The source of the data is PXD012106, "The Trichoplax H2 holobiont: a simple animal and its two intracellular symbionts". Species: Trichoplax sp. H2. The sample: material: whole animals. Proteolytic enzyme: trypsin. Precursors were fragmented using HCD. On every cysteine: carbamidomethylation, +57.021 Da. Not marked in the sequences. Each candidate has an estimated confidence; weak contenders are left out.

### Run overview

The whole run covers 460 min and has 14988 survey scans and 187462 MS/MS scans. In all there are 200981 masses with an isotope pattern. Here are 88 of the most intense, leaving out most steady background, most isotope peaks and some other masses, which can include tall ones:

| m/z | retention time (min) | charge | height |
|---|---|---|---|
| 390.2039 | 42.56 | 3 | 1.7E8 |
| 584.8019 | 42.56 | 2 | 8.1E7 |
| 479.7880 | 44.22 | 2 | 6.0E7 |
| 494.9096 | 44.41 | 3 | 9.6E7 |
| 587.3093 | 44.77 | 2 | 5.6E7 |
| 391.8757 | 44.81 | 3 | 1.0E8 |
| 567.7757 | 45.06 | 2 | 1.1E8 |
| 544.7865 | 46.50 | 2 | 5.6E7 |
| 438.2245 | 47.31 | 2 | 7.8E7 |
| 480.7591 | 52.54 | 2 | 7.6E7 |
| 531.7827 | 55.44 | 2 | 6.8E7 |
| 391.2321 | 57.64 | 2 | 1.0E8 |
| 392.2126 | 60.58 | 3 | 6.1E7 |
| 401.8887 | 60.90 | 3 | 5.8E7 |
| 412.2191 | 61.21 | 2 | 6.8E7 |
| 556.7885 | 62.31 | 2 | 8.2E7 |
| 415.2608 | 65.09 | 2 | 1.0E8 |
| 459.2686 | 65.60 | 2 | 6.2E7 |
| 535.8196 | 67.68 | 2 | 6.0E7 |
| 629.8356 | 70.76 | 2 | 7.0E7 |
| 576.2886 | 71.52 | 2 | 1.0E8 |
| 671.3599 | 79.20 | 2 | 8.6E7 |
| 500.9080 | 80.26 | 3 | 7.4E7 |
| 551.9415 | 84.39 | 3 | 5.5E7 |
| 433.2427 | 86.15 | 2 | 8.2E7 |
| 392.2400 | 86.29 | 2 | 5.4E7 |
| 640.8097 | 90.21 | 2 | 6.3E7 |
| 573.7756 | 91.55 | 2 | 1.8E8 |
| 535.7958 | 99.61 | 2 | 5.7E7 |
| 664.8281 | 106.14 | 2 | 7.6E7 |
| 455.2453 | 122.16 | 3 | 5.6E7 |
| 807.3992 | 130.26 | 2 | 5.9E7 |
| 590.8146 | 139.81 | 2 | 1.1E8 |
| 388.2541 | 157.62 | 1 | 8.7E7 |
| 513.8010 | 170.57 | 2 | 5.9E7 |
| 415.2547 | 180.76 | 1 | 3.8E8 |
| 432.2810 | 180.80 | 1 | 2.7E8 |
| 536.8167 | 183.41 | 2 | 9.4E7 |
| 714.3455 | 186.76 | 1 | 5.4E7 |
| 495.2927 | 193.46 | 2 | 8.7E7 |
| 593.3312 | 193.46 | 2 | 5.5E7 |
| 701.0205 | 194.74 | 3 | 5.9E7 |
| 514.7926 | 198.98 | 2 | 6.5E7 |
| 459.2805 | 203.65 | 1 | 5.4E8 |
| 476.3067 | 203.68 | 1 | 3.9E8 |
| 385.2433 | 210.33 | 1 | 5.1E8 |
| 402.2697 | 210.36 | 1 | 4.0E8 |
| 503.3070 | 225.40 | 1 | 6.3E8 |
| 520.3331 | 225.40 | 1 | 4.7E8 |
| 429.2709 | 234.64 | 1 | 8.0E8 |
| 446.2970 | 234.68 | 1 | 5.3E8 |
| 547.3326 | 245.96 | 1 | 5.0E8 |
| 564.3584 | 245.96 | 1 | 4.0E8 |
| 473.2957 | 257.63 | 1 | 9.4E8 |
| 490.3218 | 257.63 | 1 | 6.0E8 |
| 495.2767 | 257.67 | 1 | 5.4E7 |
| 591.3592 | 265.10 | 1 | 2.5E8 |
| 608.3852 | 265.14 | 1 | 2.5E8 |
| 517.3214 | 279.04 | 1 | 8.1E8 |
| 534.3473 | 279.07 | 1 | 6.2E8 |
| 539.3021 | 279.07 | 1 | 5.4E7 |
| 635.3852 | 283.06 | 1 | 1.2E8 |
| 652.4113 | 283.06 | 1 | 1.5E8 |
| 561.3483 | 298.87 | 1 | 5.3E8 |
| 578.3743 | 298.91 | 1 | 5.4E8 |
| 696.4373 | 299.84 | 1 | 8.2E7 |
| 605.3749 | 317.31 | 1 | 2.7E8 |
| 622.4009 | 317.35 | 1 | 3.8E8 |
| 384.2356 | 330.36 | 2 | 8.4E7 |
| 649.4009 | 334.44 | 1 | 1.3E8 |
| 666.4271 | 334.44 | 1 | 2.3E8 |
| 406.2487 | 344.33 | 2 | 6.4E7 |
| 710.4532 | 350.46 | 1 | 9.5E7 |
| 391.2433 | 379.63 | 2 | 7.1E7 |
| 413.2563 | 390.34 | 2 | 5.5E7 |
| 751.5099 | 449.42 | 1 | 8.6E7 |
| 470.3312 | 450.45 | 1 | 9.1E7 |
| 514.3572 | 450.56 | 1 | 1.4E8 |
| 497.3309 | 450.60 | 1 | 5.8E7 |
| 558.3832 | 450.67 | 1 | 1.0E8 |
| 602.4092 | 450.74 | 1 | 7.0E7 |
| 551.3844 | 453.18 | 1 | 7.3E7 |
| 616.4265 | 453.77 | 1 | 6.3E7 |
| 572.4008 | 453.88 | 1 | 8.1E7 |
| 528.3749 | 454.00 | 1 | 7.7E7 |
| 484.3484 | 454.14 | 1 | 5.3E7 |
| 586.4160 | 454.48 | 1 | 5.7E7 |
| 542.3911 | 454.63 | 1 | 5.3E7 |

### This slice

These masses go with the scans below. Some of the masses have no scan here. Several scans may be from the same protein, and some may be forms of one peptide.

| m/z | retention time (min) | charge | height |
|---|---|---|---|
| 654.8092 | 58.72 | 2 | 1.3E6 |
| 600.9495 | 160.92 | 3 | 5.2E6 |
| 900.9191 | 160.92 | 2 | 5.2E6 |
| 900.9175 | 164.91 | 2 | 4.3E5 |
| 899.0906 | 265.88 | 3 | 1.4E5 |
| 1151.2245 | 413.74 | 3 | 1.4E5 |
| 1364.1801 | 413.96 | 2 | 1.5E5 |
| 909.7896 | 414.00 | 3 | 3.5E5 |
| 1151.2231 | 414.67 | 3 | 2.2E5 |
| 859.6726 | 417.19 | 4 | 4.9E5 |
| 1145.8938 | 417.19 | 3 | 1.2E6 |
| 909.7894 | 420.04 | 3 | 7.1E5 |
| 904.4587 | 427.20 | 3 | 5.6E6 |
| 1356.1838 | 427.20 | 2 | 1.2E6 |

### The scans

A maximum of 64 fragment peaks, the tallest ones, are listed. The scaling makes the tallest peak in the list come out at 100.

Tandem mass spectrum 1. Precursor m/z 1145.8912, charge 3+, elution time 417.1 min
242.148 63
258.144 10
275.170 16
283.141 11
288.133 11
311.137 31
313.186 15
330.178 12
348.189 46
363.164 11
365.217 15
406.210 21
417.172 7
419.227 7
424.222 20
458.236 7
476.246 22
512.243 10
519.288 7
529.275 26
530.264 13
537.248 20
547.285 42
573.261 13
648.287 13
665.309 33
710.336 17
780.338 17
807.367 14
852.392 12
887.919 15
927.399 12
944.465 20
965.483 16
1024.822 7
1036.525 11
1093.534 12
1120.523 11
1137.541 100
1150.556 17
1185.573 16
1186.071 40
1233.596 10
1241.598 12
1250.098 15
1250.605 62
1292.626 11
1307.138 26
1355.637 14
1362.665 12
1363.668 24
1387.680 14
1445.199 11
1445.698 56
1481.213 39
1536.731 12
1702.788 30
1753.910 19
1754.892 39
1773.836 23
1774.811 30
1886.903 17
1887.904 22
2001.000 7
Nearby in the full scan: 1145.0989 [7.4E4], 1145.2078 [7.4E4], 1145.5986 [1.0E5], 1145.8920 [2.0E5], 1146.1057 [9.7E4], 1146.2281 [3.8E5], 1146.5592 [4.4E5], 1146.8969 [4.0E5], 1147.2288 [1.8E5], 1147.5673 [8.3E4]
Proposed peptide: SFLQAYNLEANNAILAGEEHLPLFDQMMQK
Assignment confidence: very high
Source protein: Adenosine kinase (TRIADDRAFT_50549, B3S1W1, Trichoplax adhaerens)
Peak assignments:
242.148  LQ internal
258.144  y2-NH3
275.170  y2
313.186  LQA internal
330.178  b3-H2O
348.189  b3
363.164  QAY internal
406.210  y3
458.236  b4-H2O
476.246  b4
512.243  y8-NH3++
519.288  a5
529.275  b5-H2O
530.264  b5-NH3
537.248  y4
547.285  b5
648.287  y5-NH3
665.309  y5
780.338  y6
807.367  b7-NH3
927.399  y7
1093.534  b20++
1120.523  b10-NH3
1137.541  b10
1185.573  y21++
1186.071  y21++ M+1
1233.596  b11-H2O
1241.598  y22-NH3++
1250.098  y22++
1250.605  y10
1363.668  y24++
1387.680  y11
1445.199  y25++
1702.788  y14
1773.836  y15
1886.903  y16
1887.904  y16 M+1

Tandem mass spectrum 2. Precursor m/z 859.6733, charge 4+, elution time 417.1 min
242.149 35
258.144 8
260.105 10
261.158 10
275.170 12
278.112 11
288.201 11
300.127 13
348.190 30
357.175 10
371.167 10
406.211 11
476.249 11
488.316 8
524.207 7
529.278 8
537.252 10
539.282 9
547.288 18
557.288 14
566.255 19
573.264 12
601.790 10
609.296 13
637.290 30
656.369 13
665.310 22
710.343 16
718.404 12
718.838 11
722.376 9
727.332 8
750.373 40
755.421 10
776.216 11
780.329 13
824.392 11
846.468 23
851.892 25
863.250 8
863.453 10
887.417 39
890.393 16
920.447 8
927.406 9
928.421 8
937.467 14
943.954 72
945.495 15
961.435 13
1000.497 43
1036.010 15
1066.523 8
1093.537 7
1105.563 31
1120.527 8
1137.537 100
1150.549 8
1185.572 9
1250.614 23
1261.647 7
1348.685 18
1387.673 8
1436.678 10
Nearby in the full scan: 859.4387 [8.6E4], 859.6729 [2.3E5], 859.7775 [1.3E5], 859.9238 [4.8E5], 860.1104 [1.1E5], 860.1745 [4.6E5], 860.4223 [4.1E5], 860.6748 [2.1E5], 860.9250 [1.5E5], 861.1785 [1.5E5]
The same neutral mass as scan 1, at another charge and at about the same time. The peaks in common include scan 1's y3, y4, y5, y6, y7, y10, y11 and y21++.
Proposed peptide: SFLQAYNLEANNAILAGEEHLPLFDQMMQK
Assignment confidence: very high
Source protein: Adenosine kinase (TRIADDRAFT_50549, B3S1W1, Trichoplax adhaerens)
Peak assignments:
242.149  LQ internal
258.144  y2-NH3
260.105  QM internal
261.158  FL internal
275.170  y2
278.112  YN internal
300.127  ANN internal
348.190  b3
357.175  NLE internal
371.167  ANNA internal
406.211  y3
476.249  b4
529.278  b5-H2O
537.252  y4
547.288  b5
665.310  y5
710.343  b6
780.329  y6
824.392  b7
851.892  y14++
887.417  y15++
920.447  b8-NH3
927.406  y7
937.467  b8
943.954  y16++
1000.497  y17++
1036.010  y18++
1066.523  b9
1093.537  b20++
1120.527  b10-NH3
1137.537  b10
1185.572  y21++
1250.614  y10
1387.673  y11
1436.678  b13

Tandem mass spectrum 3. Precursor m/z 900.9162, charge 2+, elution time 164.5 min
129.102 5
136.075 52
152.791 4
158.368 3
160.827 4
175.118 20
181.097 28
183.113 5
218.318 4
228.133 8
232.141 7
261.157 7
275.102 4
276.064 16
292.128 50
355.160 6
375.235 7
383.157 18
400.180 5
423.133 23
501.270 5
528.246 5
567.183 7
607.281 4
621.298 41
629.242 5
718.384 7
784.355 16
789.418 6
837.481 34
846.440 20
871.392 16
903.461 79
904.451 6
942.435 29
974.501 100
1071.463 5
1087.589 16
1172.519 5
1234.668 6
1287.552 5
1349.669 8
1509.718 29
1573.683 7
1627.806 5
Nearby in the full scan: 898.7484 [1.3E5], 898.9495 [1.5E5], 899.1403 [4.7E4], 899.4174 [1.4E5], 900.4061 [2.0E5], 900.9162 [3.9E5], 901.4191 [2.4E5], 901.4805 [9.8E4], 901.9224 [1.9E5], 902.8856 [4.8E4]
Proposed peptide: YQCDFIAGGATQNSIR
Assignment confidence: very high
Source protein: Adenosine kinase (TRIADDRAFT_50549, B3S1W1, Trichoplax adhaerens)
Peak assignments:
136.075  immonium Y
175.118  y1
261.157  FI internal
275.102  b2-NH3
276.064  CD internal
292.128  b2
375.235  y3
423.133  CDF internal
567.183  b4
718.384  y6
789.418  y7
846.440  y8
903.461  y9
974.501  y10
1087.589  y11
1349.669  y13
1509.718  y14

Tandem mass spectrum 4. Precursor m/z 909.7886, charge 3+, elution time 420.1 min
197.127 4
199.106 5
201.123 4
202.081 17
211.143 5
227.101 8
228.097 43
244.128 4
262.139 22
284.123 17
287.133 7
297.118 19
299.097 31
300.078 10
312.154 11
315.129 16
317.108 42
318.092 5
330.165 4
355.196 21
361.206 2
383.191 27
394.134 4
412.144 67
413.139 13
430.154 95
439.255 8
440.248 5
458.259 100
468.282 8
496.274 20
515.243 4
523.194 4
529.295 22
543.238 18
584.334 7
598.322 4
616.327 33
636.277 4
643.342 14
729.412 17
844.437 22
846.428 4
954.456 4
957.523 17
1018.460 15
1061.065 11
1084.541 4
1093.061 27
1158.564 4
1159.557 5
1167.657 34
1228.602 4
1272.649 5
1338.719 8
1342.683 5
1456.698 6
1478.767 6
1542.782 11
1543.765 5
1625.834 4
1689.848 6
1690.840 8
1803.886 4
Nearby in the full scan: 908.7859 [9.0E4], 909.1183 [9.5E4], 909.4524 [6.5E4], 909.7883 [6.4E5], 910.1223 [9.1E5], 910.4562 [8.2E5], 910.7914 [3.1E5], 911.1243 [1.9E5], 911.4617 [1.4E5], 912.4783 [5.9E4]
Proposed peptide: [+42.0106]-ANSDIPEGVLFGM[+15.9949]GNPLLDISAPVDK
Assignment confidence: very high
Source protein: Adenosine kinase (TRIADDRAFT_50549, B3S1W1, Trichoplax adhaerens)
Peak assignments:
197.127  PV internal
199.106  PE-CO internal
201.123  IS internal
202.081  NS internal
211.143  IP internal
227.101  PE internal
228.097  b2
244.128  y2-H2O
262.139  y2
284.123  PEG internal
287.133  a3
297.118  b3-H2O
299.097  NSD-H2O internal
312.154  PVD internal
315.129  b3
317.108  NSD internal
355.196  SAPV internal
361.206  y3
383.191  PEGV internal
412.144  b4-H2O
430.154  b4
439.255  PLLD internal
440.248  y4-H2O
458.259  y4
496.274  PEGVL internal
515.243  a5
529.295  y5
543.238  b5
584.334  y11++
598.322  y6-H2O
616.327  y6
643.342  PEGVLF internal
729.412  y7
844.437  y8
957.523  y9
1061.065  y21-CH4SO++
1084.541  y21-NH3++
1093.061  y21++
1167.657  y11
1338.719  y13
1542.782  y15
1689.848  y16
1690.840  y16 M+1

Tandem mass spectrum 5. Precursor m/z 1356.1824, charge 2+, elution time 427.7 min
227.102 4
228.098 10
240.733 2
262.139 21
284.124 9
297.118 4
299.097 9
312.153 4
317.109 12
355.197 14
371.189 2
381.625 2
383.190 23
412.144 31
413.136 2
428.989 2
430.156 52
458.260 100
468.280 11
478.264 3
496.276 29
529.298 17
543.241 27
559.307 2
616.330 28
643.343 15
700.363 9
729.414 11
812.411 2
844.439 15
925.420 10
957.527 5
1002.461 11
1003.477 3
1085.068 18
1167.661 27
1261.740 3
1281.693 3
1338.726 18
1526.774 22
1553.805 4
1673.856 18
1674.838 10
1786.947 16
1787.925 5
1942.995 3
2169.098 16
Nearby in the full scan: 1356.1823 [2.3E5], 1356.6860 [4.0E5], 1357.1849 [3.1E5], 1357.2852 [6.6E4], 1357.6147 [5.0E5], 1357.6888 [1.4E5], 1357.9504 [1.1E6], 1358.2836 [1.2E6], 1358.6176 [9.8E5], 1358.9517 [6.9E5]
Relative to scan 4, this peptide measures about 15.99 Da lighter. Recurring here: scan 4's y4, y5, y6, y7, y8, y9, y11 and y13. Shifted by that mass, divided by the ion's charge: that scan's y15 to 1526.774, y16 to 1673.856, y21++ to 1085.068.
Proposed peptide: [+42.0106]-ANSDIPEGVLFGMGNPLLDISAPVDK
Assignment confidence: very high
Source protein: Adenosine kinase (TRIADDRAFT_50549, B3S1W1, Trichoplax adhaerens)
Peak assignments:
227.102  PE internal
228.098  b2
262.139  y2
284.124  PEG internal
297.118  b3-H2O
299.097  NSD-H2O internal
312.153  PVD internal
317.109  NSD internal
355.197  SAPV internal
383.190  PEGV internal
412.144  b4-H2O
413.136  b4-NH3
430.156  b4
458.260  y4
496.276  PEGVL internal
529.298  y5
543.241  b5
616.330  y6
643.343  PEGVLF internal
729.414  y7
844.439  y8
925.420  b9
957.527  y9
1085.068  y21++
1167.661  y11
1281.693  y12
1338.726  y13
1526.774  y15
1673.856  y16
1786.947  y17

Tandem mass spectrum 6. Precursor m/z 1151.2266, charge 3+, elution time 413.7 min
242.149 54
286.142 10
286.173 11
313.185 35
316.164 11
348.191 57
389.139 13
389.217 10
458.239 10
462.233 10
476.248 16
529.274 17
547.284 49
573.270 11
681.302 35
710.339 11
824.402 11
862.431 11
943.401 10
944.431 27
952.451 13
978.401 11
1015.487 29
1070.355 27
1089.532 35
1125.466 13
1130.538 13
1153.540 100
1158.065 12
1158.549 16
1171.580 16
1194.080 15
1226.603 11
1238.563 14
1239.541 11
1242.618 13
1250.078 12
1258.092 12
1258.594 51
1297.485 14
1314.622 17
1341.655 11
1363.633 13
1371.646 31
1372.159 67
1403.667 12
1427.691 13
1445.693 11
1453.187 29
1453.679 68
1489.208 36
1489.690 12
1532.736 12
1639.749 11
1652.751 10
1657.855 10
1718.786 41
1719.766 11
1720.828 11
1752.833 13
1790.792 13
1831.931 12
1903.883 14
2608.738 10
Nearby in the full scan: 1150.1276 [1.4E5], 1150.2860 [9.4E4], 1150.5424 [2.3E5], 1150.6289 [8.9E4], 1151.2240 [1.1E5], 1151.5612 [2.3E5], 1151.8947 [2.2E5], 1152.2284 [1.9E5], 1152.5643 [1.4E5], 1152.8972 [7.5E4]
Proposed peptide: SFLQAYNLEANNAILAGEEHLPLFDQMM[+15.9949]QK
Assignment confidence: low
Lower-ranked matches: SFLQAYNLEANNAILAGEEHLPLFDQM[+15.9949]MQK (low)
Source protein: Adenosine kinase (TRIADDRAFT_50549, B3S1W1, Trichoplax adhaerens)
Peak assignments (first sequence):
242.149  LAG internal
313.185  LQA internal
348.191  b3
389.217  FLQ internal
458.239  b4-H2O
462.233  AYNL internal
476.248  b4
529.274  b5-H2O
547.284  b5
681.302  y5
710.339  b6
824.402  b7
943.401  y7
1089.532  y9-CH4SO
1153.540  y9
1158.065  y20++
1258.092  y22++
1314.622  y23++
1371.646  y24++
1372.159  y24++ M+1
1403.667  y11
1453.187  y25++
1453.679  y25++ M+1
1532.736  y12
1718.786  y14

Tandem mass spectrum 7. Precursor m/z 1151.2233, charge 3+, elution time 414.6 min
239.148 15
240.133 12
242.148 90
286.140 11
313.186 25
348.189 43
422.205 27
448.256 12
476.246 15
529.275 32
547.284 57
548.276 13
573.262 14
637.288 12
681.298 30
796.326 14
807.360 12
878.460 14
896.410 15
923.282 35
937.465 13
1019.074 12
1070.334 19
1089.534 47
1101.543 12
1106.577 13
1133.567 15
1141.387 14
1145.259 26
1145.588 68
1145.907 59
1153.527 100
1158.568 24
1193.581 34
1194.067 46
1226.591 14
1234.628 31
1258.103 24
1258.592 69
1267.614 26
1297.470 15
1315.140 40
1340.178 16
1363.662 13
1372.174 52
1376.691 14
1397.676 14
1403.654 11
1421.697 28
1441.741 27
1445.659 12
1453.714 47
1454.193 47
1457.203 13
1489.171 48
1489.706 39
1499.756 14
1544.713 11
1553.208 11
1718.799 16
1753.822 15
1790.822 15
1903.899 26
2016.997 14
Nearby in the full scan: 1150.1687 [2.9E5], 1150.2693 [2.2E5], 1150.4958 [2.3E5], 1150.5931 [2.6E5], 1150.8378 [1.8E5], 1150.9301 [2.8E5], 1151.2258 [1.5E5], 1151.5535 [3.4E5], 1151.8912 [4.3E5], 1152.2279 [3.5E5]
Relative to scan 2, this peptide measures about 15.98 Da heavier. Recurring here: that scan's b3, b4, b5 and b8. Moved by the same mass, divided by the ion's charge: scan 2's y3 to 422.205, y5 to 681.298, y6 to 796.326, y11 to 1403.654, y21++ to 1193.581.
Proposed peptide: SFLQAYNLEANNAILAGEEHLPLFDQMM[+15.9949]QK
Assignment confidence: high
Source protein: Adenosine kinase (TRIADDRAFT_50549, B3S1W1, Trichoplax adhaerens)
Peak assignments:
242.148  LAG internal
313.186  LQA internal
348.189  b3
422.205  y3
448.256  a4
476.246  b4
529.275  b5-H2O
547.284  b5
681.298  y5
796.326  y6
807.360  b7-NH3
937.465  b8
1089.534  y9-CH4SO
1153.527  y9
1193.581  y21++
1258.103  y22++
1403.654  y11
1718.799  y14

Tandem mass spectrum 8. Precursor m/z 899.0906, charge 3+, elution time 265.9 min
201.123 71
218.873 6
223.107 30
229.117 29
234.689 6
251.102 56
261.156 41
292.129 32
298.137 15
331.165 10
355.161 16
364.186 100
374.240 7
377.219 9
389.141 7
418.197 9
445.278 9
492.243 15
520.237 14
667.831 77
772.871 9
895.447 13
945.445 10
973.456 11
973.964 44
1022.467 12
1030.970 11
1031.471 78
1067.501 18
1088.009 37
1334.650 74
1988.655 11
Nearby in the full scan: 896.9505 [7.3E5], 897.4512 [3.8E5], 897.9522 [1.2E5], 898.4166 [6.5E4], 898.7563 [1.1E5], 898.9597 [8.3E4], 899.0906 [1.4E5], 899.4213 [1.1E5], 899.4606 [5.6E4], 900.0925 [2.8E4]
Proposed peptide: none found

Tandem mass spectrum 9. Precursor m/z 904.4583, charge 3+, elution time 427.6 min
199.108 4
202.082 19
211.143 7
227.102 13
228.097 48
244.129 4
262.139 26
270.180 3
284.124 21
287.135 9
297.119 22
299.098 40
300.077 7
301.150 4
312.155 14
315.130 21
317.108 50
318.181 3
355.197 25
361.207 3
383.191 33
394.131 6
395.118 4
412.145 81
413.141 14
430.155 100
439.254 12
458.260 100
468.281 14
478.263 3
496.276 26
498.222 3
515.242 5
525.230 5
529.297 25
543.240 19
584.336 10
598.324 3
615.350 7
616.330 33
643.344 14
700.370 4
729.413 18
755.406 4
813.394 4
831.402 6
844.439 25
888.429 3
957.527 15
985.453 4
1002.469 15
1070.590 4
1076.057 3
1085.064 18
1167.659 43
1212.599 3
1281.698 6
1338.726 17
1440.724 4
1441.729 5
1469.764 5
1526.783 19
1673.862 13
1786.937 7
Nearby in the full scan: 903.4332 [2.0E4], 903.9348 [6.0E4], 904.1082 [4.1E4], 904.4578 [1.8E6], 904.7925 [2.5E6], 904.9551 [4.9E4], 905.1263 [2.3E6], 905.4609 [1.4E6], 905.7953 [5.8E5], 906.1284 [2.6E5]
The same neutral mass as scan 5, at another charge and at about the same time. Shared peaks include that scan's y9, y11, y12, y13, y15, y16, y17 and y21++.
Proposed peptide: [+42.0106]-ANSDIPEGVLFGMGNPLLDISAPVDK
Assignment confidence: very high
Source protein: Adenosine kinase (TRIADDRAFT_50549, B3S1W1, Trichoplax adhaerens)
Peak assignments:
199.108  PE-CO internal
202.082  NS internal
211.143  IP internal
227.102  PE internal
228.097  b2
244.129  y2-H2O
262.139  y2
270.180  GVL internal
284.124  PEG internal
287.135  a3
297.119  b3-H2O
299.098  NSD-H2O internal
312.155  PVD internal
315.130  b3
317.108  NSD internal
318.181  LFG internal
355.197  SAPV internal
361.207  y3
383.191  PEGV internal
412.145  b4-H2O
430.155  b4
439.254  PLLD internal
458.260  y4
496.276  PEGVL internal
515.242  a5
525.230  b5-H2O
529.297  y5
543.240  b5
584.336  y11++
598.324  y6-H2O
616.330  y6
643.344  PEGVLF internal
729.413  y7
844.439  y8
957.527  y9
1076.057  y21-H2O++
1085.064  y21++
1167.659  y11
1281.698  y12
1338.726  y13
1469.764  y14
1526.783  y15
1673.862  y16
1786.937  y17

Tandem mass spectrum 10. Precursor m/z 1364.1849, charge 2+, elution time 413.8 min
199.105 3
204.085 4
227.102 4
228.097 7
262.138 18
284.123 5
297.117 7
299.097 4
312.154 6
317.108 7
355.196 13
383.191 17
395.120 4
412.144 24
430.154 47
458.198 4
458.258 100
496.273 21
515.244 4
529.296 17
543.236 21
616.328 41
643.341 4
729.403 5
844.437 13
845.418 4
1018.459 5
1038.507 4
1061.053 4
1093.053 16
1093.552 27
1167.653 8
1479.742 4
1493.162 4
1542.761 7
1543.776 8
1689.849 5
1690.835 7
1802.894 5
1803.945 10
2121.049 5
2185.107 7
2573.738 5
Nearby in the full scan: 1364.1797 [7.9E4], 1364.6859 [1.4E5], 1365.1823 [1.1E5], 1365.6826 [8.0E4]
Same neutral mass as scan 4, at another charge, but 6 min earlier. Recurring here: that scan's y5, y6, y7, y8, y11, y15, y16 and y21++.
Proposed peptide: [+42.0106]-ANSDIPEGVLFGM[+15.9949]GNPLLDISAPVDK
Assignment confidence: high
Source protein: Adenosine kinase (TRIADDRAFT_50549, B3S1W1, Trichoplax adhaerens)
Peak assignments:
199.105  PE-CO internal
227.102  PE internal
228.097  b2
262.138  y2
284.123  PEG internal
297.117  b3-H2O
299.097  NSD-H2O internal
312.154  PVD internal
317.108  NSD internal
355.196  SAPV internal
383.191  PEGV internal
412.144  b4-H2O
430.154  b4
458.258  y4
496.273  PEGVL internal
515.244  a5
529.296  y5
543.236  b5
616.328  y6
643.341  PEGVLF internal
729.403  y7
844.437  y8
845.418  y16++
1038.507  b10
1061.053  y21-CH4SO++
1093.053  y21++
1093.552  y21++ M+1
1167.653  y11
1542.761  y15
1543.776  y15 M+1
1689.849  y16
2185.107  y21

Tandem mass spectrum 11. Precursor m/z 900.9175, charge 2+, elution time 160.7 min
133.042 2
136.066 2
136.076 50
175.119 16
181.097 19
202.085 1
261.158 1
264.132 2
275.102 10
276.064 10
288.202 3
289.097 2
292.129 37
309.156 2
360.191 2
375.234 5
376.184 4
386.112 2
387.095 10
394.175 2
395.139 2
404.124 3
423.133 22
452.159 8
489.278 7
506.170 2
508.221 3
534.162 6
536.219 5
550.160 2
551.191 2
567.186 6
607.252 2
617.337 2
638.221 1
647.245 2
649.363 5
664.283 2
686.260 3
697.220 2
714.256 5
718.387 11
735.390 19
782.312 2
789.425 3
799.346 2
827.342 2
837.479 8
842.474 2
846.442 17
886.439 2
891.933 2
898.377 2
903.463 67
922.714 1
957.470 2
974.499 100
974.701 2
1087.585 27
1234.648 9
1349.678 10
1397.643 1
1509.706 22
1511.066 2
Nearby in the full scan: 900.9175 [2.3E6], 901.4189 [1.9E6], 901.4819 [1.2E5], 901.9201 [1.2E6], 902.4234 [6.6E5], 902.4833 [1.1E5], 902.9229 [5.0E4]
Same precursor as scan 3, but 4 min earlier. Shared peaks include scan 3's y6, y7, y8, y9, y10, y11, y13 and y14.
Proposed peptide: YQCDFIAGGATQNSIR
Assignment confidence: very high
Source protein: Adenosine kinase (TRIADDRAFT_50549, B3S1W1, Trichoplax adhaerens)
Peak assignments:
133.042  immonium C(cam)
136.076  immonium Y
175.119  y1
261.158  FI internal
264.132  a2
275.102  b2-NH3
276.064  CD internal
288.202  y2
289.097  QC internal
292.129  b2
375.234  y3
376.184  DFI internal
404.124  QCD internal
423.133  CDF internal
452.159  b3
489.278  y4
536.219  CDFI internal
550.160  b4-NH3
551.191  QCDF internal
567.186  b4
617.337  y5
686.260  a5
714.256  b5
718.387  y6
789.425  y7
799.346  a6
827.342  b6
846.442  y8
886.439  y9-NH3
898.377  b7
903.463  y9
957.470  y10-NH3
974.499  y10
1087.585  y11
1234.648  y12
1349.678  y13
1509.706  y14

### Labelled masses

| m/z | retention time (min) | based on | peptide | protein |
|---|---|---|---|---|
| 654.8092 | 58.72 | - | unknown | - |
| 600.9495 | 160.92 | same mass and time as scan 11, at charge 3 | YQCDFIAGGATQNSIR | Adenosine kinase (B3S1W1) |
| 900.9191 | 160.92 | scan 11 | YQCDFIAGGATQNSIR | Adenosine kinase (B3S1W1) |
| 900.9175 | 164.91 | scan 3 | YQCDFIAGGATQNSIR | Adenosine kinase (B3S1W1) |
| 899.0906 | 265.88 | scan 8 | unknown | - |
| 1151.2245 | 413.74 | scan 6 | SFLQAYNLEANNAILAGEEHLPLFDQMM[+15.9949]QK (site uncertain) | Adenosine kinase (B3S1W1) |
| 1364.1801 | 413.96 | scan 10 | [+42.0106]-ANSDIPEGVLFGM[+15.9949]GNPLLDISAPVDK | Adenosine kinase (B3S1W1) |
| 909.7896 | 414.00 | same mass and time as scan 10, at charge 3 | [+42.0106]-ANSDIPEGVLFGM[+15.9949]GNPLLDISAPVDK | Adenosine kinase (B3S1W1) |
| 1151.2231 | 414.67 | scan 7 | SFLQAYNLEANNAILAGEEHLPLFDQMM[+15.9949]QK | Adenosine kinase (B3S1W1) |
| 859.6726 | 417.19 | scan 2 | SFLQAYNLEANNAILAGEEHLPLFDQMMQK | Adenosine kinase (B3S1W1) |
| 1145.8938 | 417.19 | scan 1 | SFLQAYNLEANNAILAGEEHLPLFDQMMQK | Adenosine kinase (B3S1W1) |
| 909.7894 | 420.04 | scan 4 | [+42.0106]-ANSDIPEGVLFGM[+15.9949]GNPLLDISAPVDK | Adenosine kinase (B3S1W1) |
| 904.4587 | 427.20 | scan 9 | [+42.0106]-ANSDIPEGVLFGMGNPLLDISAPVDK | Adenosine kinase (B3S1W1) |
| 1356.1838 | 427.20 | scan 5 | [+42.0106]-ANSDIPEGVLFGMGNPLLDISAPVDK | Adenosine kinase (B3S1W1) |

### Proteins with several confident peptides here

- Scans 1, 2, 3, 4, 5, 6, 7, 9, 10 and 11: 3 peptides of Adenosine kinase (TRIADDRAFT_50549, B3S1W1, Trichoplax adhaerens). These scans cover residues 2-73 of its 345 residues.